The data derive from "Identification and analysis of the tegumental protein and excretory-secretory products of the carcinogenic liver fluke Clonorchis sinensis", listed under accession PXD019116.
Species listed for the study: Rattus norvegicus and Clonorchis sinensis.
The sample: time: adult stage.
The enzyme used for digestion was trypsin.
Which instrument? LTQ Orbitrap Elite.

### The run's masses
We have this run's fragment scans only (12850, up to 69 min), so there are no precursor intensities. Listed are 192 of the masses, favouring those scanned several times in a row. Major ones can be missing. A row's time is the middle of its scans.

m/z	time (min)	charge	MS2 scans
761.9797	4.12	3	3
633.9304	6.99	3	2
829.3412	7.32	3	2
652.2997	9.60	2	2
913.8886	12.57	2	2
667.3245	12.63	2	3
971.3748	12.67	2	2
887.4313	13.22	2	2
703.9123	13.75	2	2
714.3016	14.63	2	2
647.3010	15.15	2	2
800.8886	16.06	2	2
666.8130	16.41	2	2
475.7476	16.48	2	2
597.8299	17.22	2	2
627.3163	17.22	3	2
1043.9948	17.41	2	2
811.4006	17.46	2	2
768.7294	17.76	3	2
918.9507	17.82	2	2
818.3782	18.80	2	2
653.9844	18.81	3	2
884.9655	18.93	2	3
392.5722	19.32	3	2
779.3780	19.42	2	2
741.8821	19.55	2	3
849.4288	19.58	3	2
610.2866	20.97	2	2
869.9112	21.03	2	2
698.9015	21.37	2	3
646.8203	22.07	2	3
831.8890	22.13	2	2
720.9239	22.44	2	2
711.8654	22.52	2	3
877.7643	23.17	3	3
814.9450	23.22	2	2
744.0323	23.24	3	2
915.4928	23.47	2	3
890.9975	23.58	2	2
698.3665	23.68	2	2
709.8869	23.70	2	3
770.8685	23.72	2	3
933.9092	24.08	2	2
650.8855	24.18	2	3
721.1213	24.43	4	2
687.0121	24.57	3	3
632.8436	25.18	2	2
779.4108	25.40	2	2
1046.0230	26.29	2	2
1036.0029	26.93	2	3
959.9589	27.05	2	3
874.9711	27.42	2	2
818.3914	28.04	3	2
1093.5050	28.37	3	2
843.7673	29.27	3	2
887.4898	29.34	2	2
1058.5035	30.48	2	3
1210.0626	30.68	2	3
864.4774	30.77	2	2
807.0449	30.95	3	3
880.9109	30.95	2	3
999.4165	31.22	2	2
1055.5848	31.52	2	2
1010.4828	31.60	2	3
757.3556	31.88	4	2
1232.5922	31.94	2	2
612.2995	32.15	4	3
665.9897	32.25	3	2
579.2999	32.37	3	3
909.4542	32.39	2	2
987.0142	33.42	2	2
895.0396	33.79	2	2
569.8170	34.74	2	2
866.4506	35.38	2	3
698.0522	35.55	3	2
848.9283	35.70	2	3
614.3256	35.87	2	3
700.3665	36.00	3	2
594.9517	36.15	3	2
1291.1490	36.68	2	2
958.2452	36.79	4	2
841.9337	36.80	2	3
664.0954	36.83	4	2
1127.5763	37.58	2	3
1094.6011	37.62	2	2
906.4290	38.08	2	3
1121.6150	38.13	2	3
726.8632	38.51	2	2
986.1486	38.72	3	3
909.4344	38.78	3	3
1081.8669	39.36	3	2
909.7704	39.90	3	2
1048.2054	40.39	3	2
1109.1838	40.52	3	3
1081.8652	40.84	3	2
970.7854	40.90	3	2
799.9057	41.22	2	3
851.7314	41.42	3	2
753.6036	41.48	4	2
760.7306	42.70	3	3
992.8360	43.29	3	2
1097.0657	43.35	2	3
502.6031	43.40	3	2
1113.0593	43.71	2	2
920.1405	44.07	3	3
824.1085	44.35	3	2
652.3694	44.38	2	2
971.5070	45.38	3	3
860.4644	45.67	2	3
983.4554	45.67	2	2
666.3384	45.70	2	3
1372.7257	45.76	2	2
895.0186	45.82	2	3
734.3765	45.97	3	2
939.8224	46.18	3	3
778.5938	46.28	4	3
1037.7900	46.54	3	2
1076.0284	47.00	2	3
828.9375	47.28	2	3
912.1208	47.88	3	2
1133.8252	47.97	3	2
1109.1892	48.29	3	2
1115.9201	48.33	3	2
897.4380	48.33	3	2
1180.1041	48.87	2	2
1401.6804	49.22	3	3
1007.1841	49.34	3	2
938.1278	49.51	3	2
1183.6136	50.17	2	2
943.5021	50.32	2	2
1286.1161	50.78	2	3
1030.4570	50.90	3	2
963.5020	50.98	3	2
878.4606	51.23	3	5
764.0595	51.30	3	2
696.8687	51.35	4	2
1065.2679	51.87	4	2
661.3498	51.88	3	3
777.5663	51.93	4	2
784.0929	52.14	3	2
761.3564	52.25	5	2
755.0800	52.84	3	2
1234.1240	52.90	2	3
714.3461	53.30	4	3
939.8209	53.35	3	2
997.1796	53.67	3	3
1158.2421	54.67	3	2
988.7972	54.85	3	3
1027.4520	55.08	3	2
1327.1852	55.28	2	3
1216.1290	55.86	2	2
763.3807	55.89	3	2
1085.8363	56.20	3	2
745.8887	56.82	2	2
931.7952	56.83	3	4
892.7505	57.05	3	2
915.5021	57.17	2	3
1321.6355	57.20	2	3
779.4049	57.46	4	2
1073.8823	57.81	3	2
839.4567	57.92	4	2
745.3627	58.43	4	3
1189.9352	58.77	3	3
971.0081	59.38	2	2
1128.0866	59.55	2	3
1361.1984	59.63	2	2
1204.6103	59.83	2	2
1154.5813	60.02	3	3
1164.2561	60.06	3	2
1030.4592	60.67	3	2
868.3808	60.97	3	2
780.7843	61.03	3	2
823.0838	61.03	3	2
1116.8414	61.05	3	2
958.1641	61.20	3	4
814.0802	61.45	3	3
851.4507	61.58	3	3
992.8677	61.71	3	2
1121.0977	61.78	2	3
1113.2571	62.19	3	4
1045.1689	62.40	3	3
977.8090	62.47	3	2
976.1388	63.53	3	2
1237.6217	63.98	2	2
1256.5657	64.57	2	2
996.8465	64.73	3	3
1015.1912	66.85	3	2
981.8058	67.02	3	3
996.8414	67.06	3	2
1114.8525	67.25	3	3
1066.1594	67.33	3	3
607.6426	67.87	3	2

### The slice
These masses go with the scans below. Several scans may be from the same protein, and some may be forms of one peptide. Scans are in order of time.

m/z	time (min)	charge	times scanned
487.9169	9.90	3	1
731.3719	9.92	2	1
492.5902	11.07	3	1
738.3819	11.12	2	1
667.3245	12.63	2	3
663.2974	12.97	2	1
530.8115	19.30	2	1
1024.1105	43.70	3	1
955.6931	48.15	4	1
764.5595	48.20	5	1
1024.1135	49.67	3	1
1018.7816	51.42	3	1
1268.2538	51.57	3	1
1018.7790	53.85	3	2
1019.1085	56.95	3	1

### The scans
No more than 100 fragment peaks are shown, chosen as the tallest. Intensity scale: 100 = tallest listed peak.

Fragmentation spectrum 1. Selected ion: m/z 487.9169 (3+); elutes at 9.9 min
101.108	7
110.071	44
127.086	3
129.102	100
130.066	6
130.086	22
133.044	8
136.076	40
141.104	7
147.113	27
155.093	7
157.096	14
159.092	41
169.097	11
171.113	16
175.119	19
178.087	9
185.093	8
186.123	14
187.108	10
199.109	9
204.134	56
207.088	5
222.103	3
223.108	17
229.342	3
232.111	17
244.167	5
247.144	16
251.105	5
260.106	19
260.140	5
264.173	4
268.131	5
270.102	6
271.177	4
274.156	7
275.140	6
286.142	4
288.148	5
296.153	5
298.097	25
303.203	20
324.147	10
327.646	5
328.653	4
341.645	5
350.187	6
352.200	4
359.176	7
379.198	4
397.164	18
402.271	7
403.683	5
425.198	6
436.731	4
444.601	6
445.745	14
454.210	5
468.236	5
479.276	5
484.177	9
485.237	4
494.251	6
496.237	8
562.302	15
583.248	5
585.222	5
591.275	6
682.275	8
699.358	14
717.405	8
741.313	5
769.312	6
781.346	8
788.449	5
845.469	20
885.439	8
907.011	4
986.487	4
Best match: KYSPTWHC[Carbamidomethyl]VVGK
Confidence: very strong
Next best: -
Source protein: Dynein light chain (CLF_108369, G7YRK2)
Fragment annotation: y1 (147.113), y2 (204.134), y3 (303.203), y4 (402.271), y5 (562.302), y6 (699.358), y6²⁺ (350.187), y7 (885.439), y8 (986.487), b3 (379.198), y1-H2O (129.102), y1-NH3 (130.086), y2-H2O (186.123), y2-NH3 (187.108), y8-NH3²⁺ (485.237), b2-H2O (274.156), b2-NH3 (275.140), a1 (101.108), a2 (264.173), int. SPT-H2O (268.131), int. SPT (286.142), int. C[Carbamidomethyl]VV (359.176), int. HC[Carbamidomethyl]V (397.164), int. WHC[Carbamidomethyl] (484.177), int. HC[Carbamidomethyl]VV (496.237), int. WHC[Carbamidomethyl]V (583.248), int. TWHC[Carbamidomethyl] (585.222), int. PTWHC[Carbamidomethyl] (682.275), int. PTWHC[Carbamidomethyl]V (781.346), Imm-H (110.071), Imm-C(cam) (133.044), Imm-Y (136.076), Imm-W (159.092)

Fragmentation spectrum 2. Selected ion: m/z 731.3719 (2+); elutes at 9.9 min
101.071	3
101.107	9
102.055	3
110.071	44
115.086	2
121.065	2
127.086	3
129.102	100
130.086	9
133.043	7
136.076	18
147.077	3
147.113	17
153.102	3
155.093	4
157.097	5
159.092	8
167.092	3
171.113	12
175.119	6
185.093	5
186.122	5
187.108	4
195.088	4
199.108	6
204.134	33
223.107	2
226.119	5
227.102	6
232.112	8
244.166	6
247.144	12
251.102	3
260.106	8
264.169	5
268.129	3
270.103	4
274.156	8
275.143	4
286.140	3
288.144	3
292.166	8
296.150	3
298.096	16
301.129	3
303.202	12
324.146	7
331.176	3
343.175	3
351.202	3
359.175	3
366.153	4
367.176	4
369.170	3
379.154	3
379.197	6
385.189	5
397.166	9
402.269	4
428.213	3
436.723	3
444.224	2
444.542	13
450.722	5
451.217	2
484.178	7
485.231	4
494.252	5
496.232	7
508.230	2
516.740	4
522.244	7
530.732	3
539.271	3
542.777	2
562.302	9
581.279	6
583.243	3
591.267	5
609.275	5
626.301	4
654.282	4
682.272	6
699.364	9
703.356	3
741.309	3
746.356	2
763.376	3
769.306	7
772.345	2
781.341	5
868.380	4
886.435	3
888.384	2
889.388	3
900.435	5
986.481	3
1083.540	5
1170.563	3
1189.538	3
Same neutral mass as scan 1, at another charge and at about the same time. Recurring here: that scan's b3, y1, y2, y3, y4, y5, y6 and y8.
Best match: KYSPTWHC[Carbamidomethyl]VVGK
Confidence: very strong
Next best: -
Source protein: Dynein light chain (CLF_108369, G7YRK2)
Fragment annotation: y1 (147.113), y2 (204.134), y3 (303.202), y4 (402.269), y5 (562.302), y6 (699.364), y8 (986.481), y9 (1083.540), y10 (1170.563), b2 (292.166), b3 (379.197), b6 (763.376), b7 (900.435), b7²⁺ (450.722), b8²⁺ (530.732), y1-H2O (129.102), y1-NH3 (130.086), y2-H2O (186.122), y2-NH3 (187.108), y8-NH3²⁺ (485.231), b2-H2O (274.156), b6-NH3 (746.356), a1 (101.107), a2 (264.169), a3 (351.202), int. SPT-H2O (268.129), int. SPT (286.140), int. C[Carbamidomethyl]VV (359.175), int. PTW-H2O (367.176), int. PTW (385.189), int. HC[Carbamidomethyl]V (397.166), int. WHC[Carbamidomethyl] (484.178), int. HC[Carbamidomethyl]VV (496.232), int. PTWH (522.244), int. WHC[Carbamidomethyl]V (583.243), int. PTWHC[Carbamidomethyl] (682.272), int. PTWHC[Carbamidomethyl]V (781.341), Imm-H (110.071), Imm-C(cam) (133.043), Imm-Y (136.076), Imm-W (159.092)

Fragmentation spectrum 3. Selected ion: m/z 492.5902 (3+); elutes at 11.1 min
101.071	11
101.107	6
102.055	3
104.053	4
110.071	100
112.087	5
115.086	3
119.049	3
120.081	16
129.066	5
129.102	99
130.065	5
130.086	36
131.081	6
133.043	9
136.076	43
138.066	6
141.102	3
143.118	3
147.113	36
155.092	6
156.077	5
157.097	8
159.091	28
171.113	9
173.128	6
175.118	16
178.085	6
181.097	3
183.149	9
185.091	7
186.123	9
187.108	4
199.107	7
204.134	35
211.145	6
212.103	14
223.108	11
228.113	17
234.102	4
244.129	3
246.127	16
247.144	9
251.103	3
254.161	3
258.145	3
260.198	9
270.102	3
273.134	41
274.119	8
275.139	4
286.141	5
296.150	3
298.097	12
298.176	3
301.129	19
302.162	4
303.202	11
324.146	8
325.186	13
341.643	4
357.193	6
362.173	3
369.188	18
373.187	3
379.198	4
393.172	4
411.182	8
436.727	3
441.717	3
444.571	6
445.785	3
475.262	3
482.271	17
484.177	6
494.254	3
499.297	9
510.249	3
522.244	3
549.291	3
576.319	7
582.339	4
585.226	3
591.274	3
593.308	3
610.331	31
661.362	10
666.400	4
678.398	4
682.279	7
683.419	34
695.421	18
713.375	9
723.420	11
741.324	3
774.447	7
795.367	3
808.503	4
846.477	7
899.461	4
Best match: KYSPTWHC[Carbamidomethyl]IVGK
Confidence: very strong
Next best: -
Source protein: Dynein light chain (CLF_108369, G7YRK2)
Fragment annotation: y1 (147.113), y2 (204.134), y3 (303.202), y5 (576.319), y6 (713.375), y6²⁺ (357.193), y7 (899.461), y9²⁺ (549.291), b3 (379.198), y1-H2O (129.102), y1-NH3 (130.086), y2-H2O (186.123), y2-NH3 (187.108), b2-NH3 (275.139), b3-NH3 (362.173), b3-H2O²⁺ (181.097), b6-H2O²⁺ (373.187), b7-H2O²⁺ (441.717), a1 (101.107), int. SPT (286.141), int. HC[Carbamidomethyl]I (411.182), int. WHC[Carbamidomethyl] (484.177), int. HC[Carbamidomethyl]IV (510.249), int. PTWH (522.244), int. TWHC[Carbamidomethyl] (585.226), int. PTWHC[Carbamidomethyl] (682.279), int. PTWHC[Carbamidomethyl]I (795.367), Imm-H (110.071), Imm-C(cam) (133.043), Imm-Y (136.076), Imm-W (159.091)

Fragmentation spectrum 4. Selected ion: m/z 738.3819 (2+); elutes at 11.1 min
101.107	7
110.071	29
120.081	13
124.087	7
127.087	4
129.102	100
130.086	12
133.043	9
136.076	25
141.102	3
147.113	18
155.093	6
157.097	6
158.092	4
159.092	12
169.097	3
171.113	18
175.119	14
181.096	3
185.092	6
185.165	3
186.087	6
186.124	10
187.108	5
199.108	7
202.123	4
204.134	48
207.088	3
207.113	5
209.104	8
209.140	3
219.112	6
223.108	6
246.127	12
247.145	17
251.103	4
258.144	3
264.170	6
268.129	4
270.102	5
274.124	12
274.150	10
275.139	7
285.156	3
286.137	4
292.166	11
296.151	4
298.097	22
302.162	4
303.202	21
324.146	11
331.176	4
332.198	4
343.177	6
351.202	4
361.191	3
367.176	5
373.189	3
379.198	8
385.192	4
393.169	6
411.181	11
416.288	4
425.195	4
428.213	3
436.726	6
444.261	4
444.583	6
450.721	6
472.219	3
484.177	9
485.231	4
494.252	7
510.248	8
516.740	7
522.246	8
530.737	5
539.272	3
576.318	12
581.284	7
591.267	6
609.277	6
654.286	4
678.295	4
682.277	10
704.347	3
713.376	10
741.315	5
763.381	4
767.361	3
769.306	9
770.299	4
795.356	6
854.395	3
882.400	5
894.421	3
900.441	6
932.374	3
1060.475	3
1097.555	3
The same neutral mass as scan 3, in a different charge state and at about the same time. The peaks in common include that scan's b3, y1, y2, y3, y5 and y6.
Best match: KYSPTWHC[Carbamidomethyl]IVGK
Confidence: very strong
Next best: -
Source protein: Dynein light chain (CLF_108369, G7YRK2)
Fragment annotation: y1 (147.113), y2 (204.134), y3 (303.202), y4 (416.288), y5 (576.318), y6 (713.376), y9 (1097.555), b2 (292.166), b3 (379.198), b6 (763.381), b7 (900.441), b7²⁺ (450.721), b8 (1060.475), b8²⁺ (530.737), y1-H2O (129.102), y1-NH3 (130.086), y2-H2O (186.124), y2-NH3 (187.108), b2-NH3 (275.139), b3-H2O (361.191), b6-H2O²⁺ (373.189), a1 (101.107), a2 (264.170), a3 (351.202), int. HC[Carbamidomethyl]I (411.181), int. TWH (425.195), int. SPTW (472.219), int. WHC[Carbamidomethyl] (484.177), int. HC[Carbamidomethyl]IV (510.248), int. PTWH (522.246), int. PTWHC[Carbamidomethyl] (682.277), int. PTWHC[Carbamidomethyl]I (795.356), Imm-H (110.071), Imm-C(cam) (133.043), Imm-Y (136.076), Imm-W (159.092)

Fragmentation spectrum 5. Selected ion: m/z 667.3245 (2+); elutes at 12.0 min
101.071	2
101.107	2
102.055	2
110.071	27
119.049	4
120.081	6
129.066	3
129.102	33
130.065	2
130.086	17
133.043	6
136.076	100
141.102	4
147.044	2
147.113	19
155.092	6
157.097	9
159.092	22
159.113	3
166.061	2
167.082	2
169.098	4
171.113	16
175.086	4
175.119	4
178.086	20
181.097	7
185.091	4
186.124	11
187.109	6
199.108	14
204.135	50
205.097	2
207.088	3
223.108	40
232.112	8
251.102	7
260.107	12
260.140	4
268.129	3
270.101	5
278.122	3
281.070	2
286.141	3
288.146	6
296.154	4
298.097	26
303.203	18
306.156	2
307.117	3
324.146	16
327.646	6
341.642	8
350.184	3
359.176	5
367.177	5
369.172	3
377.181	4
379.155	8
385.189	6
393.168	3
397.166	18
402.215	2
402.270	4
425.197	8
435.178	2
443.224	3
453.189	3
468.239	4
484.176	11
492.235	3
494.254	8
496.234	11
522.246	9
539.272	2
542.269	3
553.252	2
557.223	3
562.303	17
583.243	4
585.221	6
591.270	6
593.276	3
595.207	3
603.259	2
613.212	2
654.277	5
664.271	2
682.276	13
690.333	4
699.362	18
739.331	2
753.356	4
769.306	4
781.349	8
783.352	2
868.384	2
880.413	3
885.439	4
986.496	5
Against scan 1, this peptide measures about 128.09 Da lighter. Shared peaks include scan 1's y2, y3, y4, y5, y6, y6²⁺, y7 and y8. Moved by the same mass: scan 1's b3 to 251.102 (b2 here).
Best match: YSPTWHC[Carbamidomethyl]VVGK
Confidence: very strong
Next best: -
Source protein: Dynein light chain (CLF_108369, G7YRK2)
Fragment annotation: y1 (147.113), y2 (204.135), y3 (303.203), y4 (402.270), y5 (562.303), y6 (699.362), y6²⁺ (350.184), y7 (885.439), y7²⁺ (443.224), y8 (986.496), y9²⁺ (542.269), b2 (251.102), y1-H2O (129.102), y1-NH3 (130.086), y2-H2O (186.124), y2-NH3 (187.109), a2 (223.108), int. VG (157.097), int. SP-H2O (167.082), int. PT-CO (171.113), int. PT-H2O (181.097), int. SP (185.091), int. PT (199.108), int. C[Carbamidomethyl]V-CO (232.112), int. C[Carbamidomethyl]V (260.107), int. SPT-H2O (268.129), int. HC[Carbamidomethyl]-CO (270.101), int. SPT (286.141), int. HC[Carbamidomethyl] (298.097), int. WH (324.146), int. C[Carbamidomethyl]VV (359.176), int. PTW-H2O (367.177), int. PTW (385.189), int. HC[Carbamidomethyl]V (397.166), int. WHC[Carbamidomethyl] (484.176), int. HC[Carbamidomethyl]VV (496.234), int. PTWH (522.246), int. WHC[Carbamidomethyl]V (583.243), int. TWHC[Carbamidomethyl] (585.221), int. PTWHC[Carbamidomethyl] (682.276), int. PTWHC[Carbamidomethyl]V (781.349), Imm-K (101.107), Imm-H (110.071), Imm-C(cam) (133.043), Imm-Y (136.076), Imm-W (159.092)

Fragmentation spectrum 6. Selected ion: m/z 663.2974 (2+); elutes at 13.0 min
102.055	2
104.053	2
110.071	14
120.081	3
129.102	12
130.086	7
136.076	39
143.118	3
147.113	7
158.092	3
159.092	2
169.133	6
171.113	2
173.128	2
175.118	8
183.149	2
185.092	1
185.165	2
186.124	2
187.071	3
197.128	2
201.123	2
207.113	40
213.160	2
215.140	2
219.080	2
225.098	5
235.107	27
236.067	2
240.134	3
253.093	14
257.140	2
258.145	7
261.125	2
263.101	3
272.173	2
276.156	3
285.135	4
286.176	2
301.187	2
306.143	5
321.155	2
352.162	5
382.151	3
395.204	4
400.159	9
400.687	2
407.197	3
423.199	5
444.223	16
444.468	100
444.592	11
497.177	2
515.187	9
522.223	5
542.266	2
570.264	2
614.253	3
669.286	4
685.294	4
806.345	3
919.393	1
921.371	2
Best match: AYAVDHFDMEK
Confidence: very strong
Next best: -
Source protein: Dynein light chain (CLF_108369, G7YRK2)
Fragment annotation: y1 (147.113), y2 (276.156), y3 (407.197), y4 (522.223), y5 (669.286), y6 (806.345), y7 (921.371), b2 (235.107), b3 (306.143), b8 (919.393), y1-H2O (129.102), y1-NH3 (130.086), y2-H2O (258.145), a2 (207.113), int. VDH (352.162), int. DHF (400.159), int. AVDH (423.199), int. DHFD (515.187), Imm-E (102.055), Imm-M (104.053), Imm-H (110.071), Imm-F (120.081), Imm-Y (136.076)

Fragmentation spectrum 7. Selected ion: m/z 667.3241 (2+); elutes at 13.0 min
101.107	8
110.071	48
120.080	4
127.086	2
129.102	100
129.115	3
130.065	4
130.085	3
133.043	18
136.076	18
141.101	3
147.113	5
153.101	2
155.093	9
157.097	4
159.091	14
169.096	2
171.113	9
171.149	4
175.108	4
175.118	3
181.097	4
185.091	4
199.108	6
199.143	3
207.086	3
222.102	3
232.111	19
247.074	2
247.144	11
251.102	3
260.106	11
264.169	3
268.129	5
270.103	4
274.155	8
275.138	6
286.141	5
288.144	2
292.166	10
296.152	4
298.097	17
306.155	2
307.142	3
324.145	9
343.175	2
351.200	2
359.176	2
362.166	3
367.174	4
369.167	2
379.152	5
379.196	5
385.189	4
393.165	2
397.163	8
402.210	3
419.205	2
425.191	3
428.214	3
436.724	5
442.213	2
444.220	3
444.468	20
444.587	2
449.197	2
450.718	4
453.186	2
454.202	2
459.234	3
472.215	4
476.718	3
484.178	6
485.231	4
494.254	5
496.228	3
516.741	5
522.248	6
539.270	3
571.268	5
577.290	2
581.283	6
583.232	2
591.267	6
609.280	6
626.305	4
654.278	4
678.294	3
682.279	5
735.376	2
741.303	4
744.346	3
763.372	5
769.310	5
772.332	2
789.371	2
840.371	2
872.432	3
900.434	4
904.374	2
Against scan 1, the neutral mass is about 128.10 Da lighter. Recurring here: scan 1's b3. Moved by the same mass, divided by the ion's charge: scan 1's y3 to 175.108 (y2 here), y6 to 571.268 (y5 here), y6²⁺ to 286.141 (y5²⁺ here).
Best match: KYSPTWHC[Carbamidomethyl]VVG
Confidence: weak
Next best: -
Source protein: Dynein light chain (CLF_108369, G7YRK2), if the peptide is right
Fragment annotation: y2 (175.108), y5 (571.268), y5²⁺ (286.141), b2 (292.166), b3 (379.196), b5 (577.290), b6 (763.372), b7 (900.434), b7²⁺ (450.718), y2-H2O (157.097), y7-H2O (840.371), b2-H2O (274.155), b2-NH3 (275.138), b3-NH3 (362.166), b7-NH3²⁺ (442.213), a1 (101.107), a2 (264.169), a3 (351.200), a6 (735.376), int. C[Carbamidomethyl]VV (359.176), int. PTW-H2O (367.174), int. PTW (385.189), int. HC[Carbamidomethyl]V (397.163), int. TWH (425.191), int. SPTW (472.215), int. WHC[Carbamidomethyl] (484.178), int. PTWH (522.248), int. PTWHC[Carbamidomethyl] (682.279), Imm-H (110.071), Imm-C(cam) (133.043), Imm-Y (136.076), Imm-W (159.091)

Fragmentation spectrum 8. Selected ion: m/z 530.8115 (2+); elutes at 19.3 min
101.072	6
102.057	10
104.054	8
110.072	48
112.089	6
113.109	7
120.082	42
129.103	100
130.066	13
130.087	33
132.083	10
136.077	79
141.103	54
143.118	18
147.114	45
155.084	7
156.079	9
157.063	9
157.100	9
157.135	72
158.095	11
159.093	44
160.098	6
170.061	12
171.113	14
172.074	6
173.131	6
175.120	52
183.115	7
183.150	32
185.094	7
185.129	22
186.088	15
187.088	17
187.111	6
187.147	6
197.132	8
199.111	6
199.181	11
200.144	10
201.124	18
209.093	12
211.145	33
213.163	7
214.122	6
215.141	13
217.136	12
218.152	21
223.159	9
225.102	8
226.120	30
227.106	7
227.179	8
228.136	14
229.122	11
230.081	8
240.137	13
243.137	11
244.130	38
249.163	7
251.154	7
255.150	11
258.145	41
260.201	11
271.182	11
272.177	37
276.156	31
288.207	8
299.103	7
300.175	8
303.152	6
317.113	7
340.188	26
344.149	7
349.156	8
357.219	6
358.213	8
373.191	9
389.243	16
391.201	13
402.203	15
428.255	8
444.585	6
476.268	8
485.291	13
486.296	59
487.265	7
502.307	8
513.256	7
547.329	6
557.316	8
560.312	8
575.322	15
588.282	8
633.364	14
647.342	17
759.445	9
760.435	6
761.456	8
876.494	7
Best match: ALDKFPLEK
Confidence: very strong
Next best: -
Source protein: Dynein light chain (CLF_108369, G7YRK2)
Fragment annotation: y1 (147.114), y2 (276.156), y3 (389.243), y4 (486.296), y5 (633.364), y6 (761.456), y7 (876.494), b2 (185.129), b4 (428.255), b5 (575.322), y1-H2O (129.103), y1-NH3 (130.087), y2-H2O (258.145), b5-H2O (557.316), a2 (157.135), a5 (547.329), int. PLE (340.188), int. FPL (358.213), int. DKF (391.201), Imm-E (102.057), Imm-F (120.082)

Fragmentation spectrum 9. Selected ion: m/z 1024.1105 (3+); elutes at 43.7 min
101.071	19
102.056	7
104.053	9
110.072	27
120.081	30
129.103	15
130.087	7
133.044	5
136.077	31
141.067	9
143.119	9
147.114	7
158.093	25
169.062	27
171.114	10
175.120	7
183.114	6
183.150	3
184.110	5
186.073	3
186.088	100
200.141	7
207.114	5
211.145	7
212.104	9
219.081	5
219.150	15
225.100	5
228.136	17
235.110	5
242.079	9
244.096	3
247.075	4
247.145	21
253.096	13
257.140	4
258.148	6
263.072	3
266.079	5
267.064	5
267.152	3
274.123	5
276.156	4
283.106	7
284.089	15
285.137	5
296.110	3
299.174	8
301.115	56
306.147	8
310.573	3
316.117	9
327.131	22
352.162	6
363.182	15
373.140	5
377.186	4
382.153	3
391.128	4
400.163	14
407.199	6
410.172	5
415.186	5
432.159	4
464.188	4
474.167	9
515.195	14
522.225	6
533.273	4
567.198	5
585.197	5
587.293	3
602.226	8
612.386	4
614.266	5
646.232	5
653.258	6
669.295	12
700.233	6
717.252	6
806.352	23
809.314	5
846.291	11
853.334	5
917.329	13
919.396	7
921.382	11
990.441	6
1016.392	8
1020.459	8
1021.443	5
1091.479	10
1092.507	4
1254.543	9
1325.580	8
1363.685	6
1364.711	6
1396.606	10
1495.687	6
Compared with scan 6, the neutral mass is about 1744.73 Da heavier. The peaks in common include that scan's y1, y2, y3, y4, y5, y6 and y7.
Best match: NADMPNDM[Oxidation]QDEAVQVAAYAVDHFDMEK
Confidence: strong
Next best: -
Source protein: Dynein light chain (CLF_108369, G7YRK2)
Fragment annotation: y1 (147.114), y2 (276.156), y3 (407.199), y4 (522.225), y5 (669.295), y6 (806.352), y7 (921.382), y8 (1020.459), y9 (1091.479), y10 (1254.543), y11 (1325.580), y12 (1396.606), y13 (1495.687), b2 (186.088), b3 (301.115), b4 (432.159), y1-H2O (129.103), y1-NH3 (130.087), y2-H2O (258.148), b2-NH3 (169.062), b3-H2O (283.106), b3-NH3 (284.089), a2 (158.093), int. AV-CO (143.119), int. AV (171.114), int. PN-CO (184.110), int. VQ-CO (200.141), int. AY-CO (207.114), int. PN (212.104), int. DM-CO (219.081), int. DH-CO (225.100), int. VQ (228.136), int. AY (235.110), int. QD (244.096), int. DM (247.075), int. DH (253.096), int. HF-CO (257.140), int. DM[Oxidation] (263.072), int. HF (285.137), int. AVQ (299.174), int. AAY (306.147), int. DEA (316.117), int. PND (327.131), int. VDH (352.162), int. QDE (373.140), int. AAYA (377.186), int. DM[Oxidation]Q (391.128), int. DHF (400.163), int. DEAV (415.186), int. PNDM[Oxidation] (474.167), int. PNDM[Oxidation]Q (602.226), int. PNDM[Oxidation]QD (717.252), Imm-Q (101.071), Imm-E (102.056), Imm-M (104.053), Imm-H (110.072), Imm-F (120.081), Imm-Y (136.077)

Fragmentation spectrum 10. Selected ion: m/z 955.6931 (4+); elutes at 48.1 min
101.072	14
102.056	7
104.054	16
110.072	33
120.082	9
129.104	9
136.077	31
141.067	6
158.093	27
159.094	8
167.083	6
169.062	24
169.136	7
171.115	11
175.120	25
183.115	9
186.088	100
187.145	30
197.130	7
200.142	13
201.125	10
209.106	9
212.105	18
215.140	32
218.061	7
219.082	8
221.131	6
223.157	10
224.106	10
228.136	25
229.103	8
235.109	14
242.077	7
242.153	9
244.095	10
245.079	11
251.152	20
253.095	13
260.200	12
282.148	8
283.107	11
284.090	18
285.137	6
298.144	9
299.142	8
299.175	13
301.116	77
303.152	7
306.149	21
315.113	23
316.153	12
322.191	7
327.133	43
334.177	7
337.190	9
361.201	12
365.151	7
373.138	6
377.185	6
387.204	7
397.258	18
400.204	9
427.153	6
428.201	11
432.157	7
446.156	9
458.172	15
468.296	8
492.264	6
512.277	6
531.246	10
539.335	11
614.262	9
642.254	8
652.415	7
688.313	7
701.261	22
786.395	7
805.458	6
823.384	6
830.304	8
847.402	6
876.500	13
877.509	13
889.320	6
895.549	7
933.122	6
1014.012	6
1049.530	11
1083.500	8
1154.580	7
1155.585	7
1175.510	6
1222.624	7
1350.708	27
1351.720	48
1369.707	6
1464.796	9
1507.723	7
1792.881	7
Best match: NADMPNDMQDEAVQVAAYAVDHFDM[Oxidation]EKDIAAHLK with an M+1 precursor
Confidence: moderate
Next best: NADMPNDM[Oxidation]QDEAVQVAAYAVDHFDMEKDIAAHLK with an M+1 precursor - very weak
The fragments leave the site open.
Source protein: Dynein light chain (CLF_108369, G7YRK2), if the peptide is right
Fragment annotation (top candidate): y2 (260.200), y3 (397.258), y4 (468.296), y5 (539.335), y6 (652.415), y8 (895.549), b2 (186.088), b3 (301.116), b4 (432.157), b8 (889.320), y1-H2O (129.104), y10-NH3 (1154.580), b2-NH3 (169.062), b3-H2O (283.107), b3-NH3 (284.090), a2 (158.093), int. VAA (242.153), int. AVQ (299.175), int. AAY (306.149), int. AHL (322.191), int. PND (327.133), int. YAV (334.177), int. QDE (373.138), int. AAYA (377.185), int. DMPN (458.172), int. PNDMQD (701.261), Imm-Q (101.072), Imm-E (102.056), Imm-M (104.054), Imm-H (110.072), Imm-F (120.082), Imm-Y (136.077), y10-NH3 iso1 (1155.585)

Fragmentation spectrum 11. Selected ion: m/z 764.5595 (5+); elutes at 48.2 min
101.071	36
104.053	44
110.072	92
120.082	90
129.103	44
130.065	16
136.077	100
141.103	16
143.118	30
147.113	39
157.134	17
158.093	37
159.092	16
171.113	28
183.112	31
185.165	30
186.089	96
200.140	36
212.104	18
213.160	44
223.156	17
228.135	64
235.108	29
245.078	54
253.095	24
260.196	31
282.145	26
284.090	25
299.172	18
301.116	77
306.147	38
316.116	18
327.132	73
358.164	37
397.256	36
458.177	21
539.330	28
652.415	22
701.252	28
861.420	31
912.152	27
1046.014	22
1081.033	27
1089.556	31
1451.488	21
Relative to scan 9, this peptide measures about 748.45 Da heavier. Recurring here: scan 9's b2, b3 and y1.
Best match: NADMPNDMQDEAVQVAAYAVDHFDM[Oxidation]EKDIAAHLK
Confidence: weak
Next best: NADMPNDM[Oxidation]QDEAVQVAAYAVDHFDMEKDIAAHLK - very weak
The fragments leave the site open.
Source protein: Dynein light chain (CLF_108369, G7YRK2), if the peptide is right
Fragment annotation (top candidate): y1 (147.113), y2 (260.196), y3 (397.256), y5 (539.330), y6 (652.415), y19²⁺ (1081.033), b2 (186.089), b3 (301.116), y1-H2O (129.103), b3-NH3 (284.090), a2 (158.093), int. AV-CO (143.118), int. AV (171.113), int. VQ-CO (200.140), int. PN (212.104), int. VQ (228.135), int. AY (235.108), int. DE (245.078), int. DH (253.095), int. AVQ (299.172), int. AAY (306.147), int. DEA (316.116), int. PND (327.132), Imm-Q (101.071), Imm-M (104.053), Imm-H (110.072), Imm-F (120.082), Imm-Y (136.077)

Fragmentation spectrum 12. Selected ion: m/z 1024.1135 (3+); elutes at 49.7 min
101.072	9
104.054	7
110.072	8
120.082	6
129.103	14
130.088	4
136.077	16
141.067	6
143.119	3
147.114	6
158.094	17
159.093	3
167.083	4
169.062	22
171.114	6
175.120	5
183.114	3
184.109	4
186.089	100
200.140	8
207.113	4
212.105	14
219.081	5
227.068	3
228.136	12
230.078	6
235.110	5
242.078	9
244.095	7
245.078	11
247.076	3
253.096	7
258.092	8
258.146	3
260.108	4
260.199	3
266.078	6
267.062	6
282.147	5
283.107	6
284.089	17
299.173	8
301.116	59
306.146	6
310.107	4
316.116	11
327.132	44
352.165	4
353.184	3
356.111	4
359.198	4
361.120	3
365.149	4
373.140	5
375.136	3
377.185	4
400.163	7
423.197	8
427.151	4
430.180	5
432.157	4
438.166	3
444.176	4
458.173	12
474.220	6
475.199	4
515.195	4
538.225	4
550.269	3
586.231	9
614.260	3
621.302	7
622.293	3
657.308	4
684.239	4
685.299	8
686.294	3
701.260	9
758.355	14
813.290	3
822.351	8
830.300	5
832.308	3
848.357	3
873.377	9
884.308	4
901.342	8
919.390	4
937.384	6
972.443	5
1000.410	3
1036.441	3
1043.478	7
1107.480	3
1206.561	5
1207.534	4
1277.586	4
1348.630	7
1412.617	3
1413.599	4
The same precursor as scan 9, but 6 min later. A modification may sit on another residue here, which would move the fragments between the two sites. The peaks in common include scan 9's b2, b3, b4 and y1.
Best match: NADMPNDMQDEAVQVAAYAVDHFDM[Oxidation]EK
Confidence: strong
Next best: -
Source protein: Dynein light chain (CLF_108369, G7YRK2)
Fragment annotation: y1 (147.114), y3 (423.197), y3²⁺ (212.105), y4 (538.225), y5 (685.299), y6 (822.351), y7 (937.384), y8 (1036.441), y9 (1107.480), y12 (1412.617), b2 (186.089), b3 (301.116), b4 (432.157), y1-H2O (129.103), y1-NH3 (130.088), y2-H2O (258.146), y4-CH4SO (474.220), y6-CH4SO (758.355), y7-CH4SO (873.377), y8-CH4SO (972.443), y11-CH4SO (1277.586), y12-CH4SO (1348.630), b2-NH3 (169.062), b3-H2O (283.107), b3-NH3 (284.089), a2 (158.094), int. AV-CO (143.119), int. AV (171.114), int. VQ-CO (200.140), int. AY-CO (207.113), int. DM-CO (219.081), int. DE-H2O (227.068), int. VQ (228.136), int. ND (230.078), int. AY (235.110), int. QD (244.095), int. DE (245.078), int. DM (247.076), int. DH (253.096), int. MQ (260.108), int. AVQ (299.173), int. AAY (306.146), int. DEA (316.116), int. PND (327.132), int. VDH (352.165), int. NDM (361.120), int. QDE (373.140), int. DMQ (375.136), int. AAYA (377.185), int. DHF (400.163), int. QDEA (444.176), int. DMPN (458.173), int. DHFD (515.195), int. PNDMQ (586.231), int. PNDMQD (701.260), Imm-Q (101.072), Imm-M (104.054), Imm-H (110.072), Imm-F (120.082), Imm-Y (136.077)

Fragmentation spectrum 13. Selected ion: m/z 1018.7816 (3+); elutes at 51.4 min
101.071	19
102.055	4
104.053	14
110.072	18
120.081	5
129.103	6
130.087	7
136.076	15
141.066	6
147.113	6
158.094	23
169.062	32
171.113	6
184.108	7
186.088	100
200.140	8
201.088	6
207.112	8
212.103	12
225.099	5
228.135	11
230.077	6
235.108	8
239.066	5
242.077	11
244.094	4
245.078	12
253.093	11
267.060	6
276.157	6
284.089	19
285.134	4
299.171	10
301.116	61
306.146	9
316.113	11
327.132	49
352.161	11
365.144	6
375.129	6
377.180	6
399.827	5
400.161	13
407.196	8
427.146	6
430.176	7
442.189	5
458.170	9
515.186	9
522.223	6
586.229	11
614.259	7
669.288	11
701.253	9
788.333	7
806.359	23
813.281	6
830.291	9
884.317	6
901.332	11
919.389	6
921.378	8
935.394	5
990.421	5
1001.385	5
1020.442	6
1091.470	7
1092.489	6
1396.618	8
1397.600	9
Compared with scan 9, this peptide measures about 15.99 Da lighter. Shared peaks include that scan's y3, y4, y5, y6, y7, y8, y9 and y12.
Best match: NADMPNDMQDEAVQVAAYAVDHFDMEK
Confidence: strong
Next best: -
Source protein: Dynein light chain (CLF_108369, G7YRK2)
Fragment annotation: y1 (147.113), y2 (276.157), y3 (407.196), y4 (522.223), y5 (669.288), y6 (806.359), y7 (921.378), y8 (1020.442), y9 (1091.470), y12 (1396.618), b2 (186.088), b3 (301.116), y1-H2O (129.103), y1-NH3 (130.087), y6-H2O (788.333), b2-NH3 (169.062), b3-NH3 (284.089), a2 (158.094), int. AV (171.113), int. PN-CO (184.108), int. VQ-CO (200.140), int. EA (201.088), int. AY-CO (207.112), int. PN (212.103), int. DH-CO (225.099), int. VQ (228.135), int. ND (230.077), int. AY (235.108), int. QD (244.094), int. DE (245.078), int. DH (253.093), int. HF (285.134), int. AVQ (299.171), int. AAY (306.146), int. DEA (316.113), int. PND (327.132), int. VDH (352.161), int. AAYA (377.180), int. DHF (400.161), int. DMPN (458.170), int. DHFD (515.186), int. PNDMQ (586.229), int. PNDMQD (701.253), Imm-Q (101.071), Imm-E (102.055), Imm-M (104.053), Imm-H (110.072), Imm-F (120.081), Imm-Y (136.076)

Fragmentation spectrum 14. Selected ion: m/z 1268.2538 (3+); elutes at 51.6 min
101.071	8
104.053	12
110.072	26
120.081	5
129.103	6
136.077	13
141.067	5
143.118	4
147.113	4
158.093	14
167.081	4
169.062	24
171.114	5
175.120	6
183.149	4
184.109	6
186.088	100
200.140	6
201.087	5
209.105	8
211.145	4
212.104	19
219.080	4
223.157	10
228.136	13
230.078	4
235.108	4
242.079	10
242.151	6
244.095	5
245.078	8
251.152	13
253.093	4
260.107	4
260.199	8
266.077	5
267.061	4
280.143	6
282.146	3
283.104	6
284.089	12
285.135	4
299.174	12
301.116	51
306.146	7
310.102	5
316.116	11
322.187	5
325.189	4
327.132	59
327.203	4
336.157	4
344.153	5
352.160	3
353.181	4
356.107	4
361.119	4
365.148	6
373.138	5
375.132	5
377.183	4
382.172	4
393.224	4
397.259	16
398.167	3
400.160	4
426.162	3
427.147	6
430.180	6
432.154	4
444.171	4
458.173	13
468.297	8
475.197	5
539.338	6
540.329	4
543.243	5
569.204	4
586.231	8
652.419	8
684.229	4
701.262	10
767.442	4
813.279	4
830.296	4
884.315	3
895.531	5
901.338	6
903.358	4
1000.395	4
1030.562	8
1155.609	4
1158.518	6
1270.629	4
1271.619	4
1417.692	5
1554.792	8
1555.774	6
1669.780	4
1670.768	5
Against scan 13, the neutral mass is about 748.42 Da heavier. The peaks in common include scan 13's b2, b3 and y1. Shifted by that mass: that scan's y3 to 1155.609 (y10 here), y4 to 1270.629 (y11 here), y5 to 1417.692 (y12 here), y6 to 1554.792 (y13 here), y7 to 1669.780 (y14 here).
Best match: NADMPNDMQDEAVQVAAYAVDHFDMEKDIAAHLK
Confidence: very strong
Next best: -
Source protein: Dynein light chain (CLF_108369, G7YRK2)
Fragment annotation: y1 (147.113), y2 (260.199), y3 (397.259), y4 (468.297), y5 (539.338), y6 (652.419), y7 (767.442), y8 (895.531), y10 (1155.609), y11 (1270.629), y12 (1417.692), y13 (1554.792), y14 (1669.780), y23²⁺ (1271.619), b2 (186.088), b3 (301.116), b4 (432.154), y1-H2O (129.103), b2-NH3 (169.062), b3-H2O (283.104), b3-NH3 (284.089), a2 (158.093), int. AV-CO (143.118), int. AV (171.114), int. PN-CO (184.109), int. VQ-CO (200.140), int. EA (201.087), int. AH (209.105), int. PN (212.104), int. HL-CO (223.157), int. VQ (228.136), int. ND (230.078), int. AY (235.108), int. VAA (242.151), int. QD (244.095), int. DE (245.078), int. HL (251.152), int. DH (253.093), int. MQ (260.107), int. AAH (280.143), int. HF (285.135), int. AVQ (299.174), int. AAY (306.146), int. DEA (316.116), int. AHL (322.187), int. PND (327.132), int. VQV (327.203), int. VDH (352.160), int. NDM (361.119), int. QDE (373.138), int. DMQ (375.132), int. AAYA (377.183), int. IAAH (393.224), int. DHF (400.160), int. QDEA (444.171), int. DMPN (458.173), int. PNDMQ (586.231), int. PNDMQD (701.262), Imm-Q (101.071), Imm-M (104.053), Imm-H (110.072), Imm-F (120.081), Imm-Y (136.077)

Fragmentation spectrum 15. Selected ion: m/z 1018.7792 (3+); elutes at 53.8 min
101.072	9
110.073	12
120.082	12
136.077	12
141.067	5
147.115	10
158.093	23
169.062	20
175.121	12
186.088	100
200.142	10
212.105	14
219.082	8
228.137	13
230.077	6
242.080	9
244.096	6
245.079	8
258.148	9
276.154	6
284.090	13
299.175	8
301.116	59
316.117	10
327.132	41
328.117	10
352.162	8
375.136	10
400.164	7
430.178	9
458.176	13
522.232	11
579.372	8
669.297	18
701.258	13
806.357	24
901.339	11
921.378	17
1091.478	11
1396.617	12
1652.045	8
The same precursor as scan 13, but 2 min later. The peaks in common include scan 13's y1, y2, y4, y5, y6, y7, y9 and y12.
Best match: NADMPNDMQDEAVQVAAYAVDHFDMEK
Confidence: strong
Next best: -
Source protein: Dynein light chain (CLF_108369, G7YRK2)
Fragment annotation: y1 (147.115), y2 (276.154), y4 (522.232), y5 (669.297), y6 (806.357), y7 (921.378), y9 (1091.478), y12 (1396.617), b2 (186.088), b3 (301.116), y2-H2O (258.148), b2-NH3 (169.062), b3-NH3 (284.090), a2 (158.093), int. VQ-CO (200.142), int. PN (212.105), int. VQ (228.137), int. ND (230.077), int. QD (244.096), int. DE (245.079), int. AVQ (299.175), int. DEA (316.117), int. PND (327.132), int. VDH (352.162), int. DMQ (375.136), int. DHF (400.164), int. DMPN (458.176), int. PNDMQD (701.258), Imm-Q (101.072), Imm-H (110.073), Imm-F (120.082), Imm-Y (136.077)

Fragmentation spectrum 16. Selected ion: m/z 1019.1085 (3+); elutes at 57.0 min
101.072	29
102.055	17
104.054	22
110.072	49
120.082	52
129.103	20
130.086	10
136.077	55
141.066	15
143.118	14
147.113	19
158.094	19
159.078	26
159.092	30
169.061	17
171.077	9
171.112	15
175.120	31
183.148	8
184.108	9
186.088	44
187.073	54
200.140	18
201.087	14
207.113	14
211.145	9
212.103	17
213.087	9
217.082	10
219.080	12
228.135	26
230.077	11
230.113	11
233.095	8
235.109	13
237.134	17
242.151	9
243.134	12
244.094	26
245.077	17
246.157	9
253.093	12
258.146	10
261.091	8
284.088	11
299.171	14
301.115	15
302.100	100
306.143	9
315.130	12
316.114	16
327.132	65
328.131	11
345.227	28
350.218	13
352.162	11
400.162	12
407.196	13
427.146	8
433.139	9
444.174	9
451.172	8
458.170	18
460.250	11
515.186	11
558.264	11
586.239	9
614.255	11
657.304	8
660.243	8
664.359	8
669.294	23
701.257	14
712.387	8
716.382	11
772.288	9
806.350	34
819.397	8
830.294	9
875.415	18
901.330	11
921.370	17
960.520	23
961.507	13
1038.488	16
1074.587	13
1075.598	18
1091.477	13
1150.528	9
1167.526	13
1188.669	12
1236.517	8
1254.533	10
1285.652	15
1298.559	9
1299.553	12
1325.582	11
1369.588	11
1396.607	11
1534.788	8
Compared with scan 13, the neutral mass is about 0.98 Da heavier. The peaks in common include scan 13's y1, y3, y5, y6, y7, y9 and y12. Moved by the same mass: that scan's b2 to 187.073, b3 to 302.100.
Best match: N[Deamidated]ADMPNDMQDEAVQVAAYAVDHFDMEK
Confidence: weak
Next best: NADMPNDMQDEAVQVAAYAVDHFDMEK with an M+1 precursor - very weak; NADMPN[Deamidated]DMQDEAVQVAAYAVDHFDMEK - very weak
Source protein: Dynein light chain (CLF_108369, G7YRK2), if the peptide is right
Fragment annotation (top candidate): y1 (147.113), y3 (407.196), y5 (669.294), y6 (806.350), y7 (921.370), y9 (1091.477), y10 (1254.533), y11 (1325.582), y12 (1396.607), b2 (187.073), b3 (302.100), b4 (433.139), y1-H2O (129.103), y1-NH3 (130.086), y2-H2O (258.146), y10-H2O (1236.517), b2-H2O (169.061), b3-H2O (284.088), a2 (159.078), int. VAA (242.151), int. AVQ (299.171), int. AAY (306.143), int. DEA (316.114), int. PND (327.132), int. VDH (352.162), int. DHF (400.162), int. QDEA (444.174), int. DMPN (458.170), int. DHFD (515.186), int. PNDMQD (701.257), Imm-Q (101.072), Imm-E (102.055), Imm-M (104.054), Imm-H (110.072), Imm-F (120.082), Imm-Y (136.077)

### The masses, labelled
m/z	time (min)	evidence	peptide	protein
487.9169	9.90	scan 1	KYSPTWHC[Carbamidomethyl]VVGK	Dynein light chain (G7YRK2)
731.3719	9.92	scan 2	KYSPTWHC[Carbamidomethyl]VVGK	Dynein light chain (G7YRK2)
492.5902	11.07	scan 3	KYSPTWHC[Carbamidomethyl]IVGK	Dynein light chain (G7YRK2)
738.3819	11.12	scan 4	KYSPTWHC[Carbamidomethyl]IVGK	Dynein light chain (G7YRK2)
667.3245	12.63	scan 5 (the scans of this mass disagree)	YSPTWHC[Carbamidomethyl]VVGK	Dynein light chain (G7YRK2)
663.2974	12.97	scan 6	AYAVDHFDMEK	Dynein light chain (G7YRK2)
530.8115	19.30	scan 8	ALDKFPLEK	Dynein light chain (G7YRK2)
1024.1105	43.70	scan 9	NADMPNDM[Oxidation]QDEAVQVAAYAVDHFDMEK	Dynein light chain (G7YRK2)
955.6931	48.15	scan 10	NADMPNDMQDEAVQVAAYAVDHFDM[Oxidation]EKDIAAHLK with an M+1 precursor (uncertain)	Dynein light chain (G7YRK2), if the peptide is right
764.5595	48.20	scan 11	NADMPNDMQDEAVQVAAYAVDHFDM[Oxidation]EKDIAAHLK (uncertain)	Dynein light chain (G7YRK2), if the peptide is right
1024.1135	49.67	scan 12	NADMPNDMQDEAVQVAAYAVDHFDM[Oxidation]EK	Dynein light chain (G7YRK2)
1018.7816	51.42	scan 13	NADMPNDMQDEAVQVAAYAVDHFDMEK	Dynein light chain (G7YRK2)
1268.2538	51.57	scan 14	NADMPNDMQDEAVQVAAYAVDHFDMEKDIAAHLK	Dynein light chain (G7YRK2)
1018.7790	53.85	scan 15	NADMPNDMQDEAVQVAAYAVDHFDMEK	Dynein light chain (G7YRK2)
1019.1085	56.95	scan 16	N[Deamidated]ADMPNDMQDEAVQVAAYAVDHFDMEK (uncertain)	Dynein light chain (G7YRK2), if the peptide is right

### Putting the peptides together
- Scans 1, 2, 3, 4, 5, 6, 8, 9, 12, 13, 14 and 15: 7 peptides of Dynein light chain (CLF_108369, G7YRK2). These scans cover residues 28-36, 49-60, 99-132 and 138-149 of its 178 residues. Scans 7, 10, 11 and 16 may belong here too.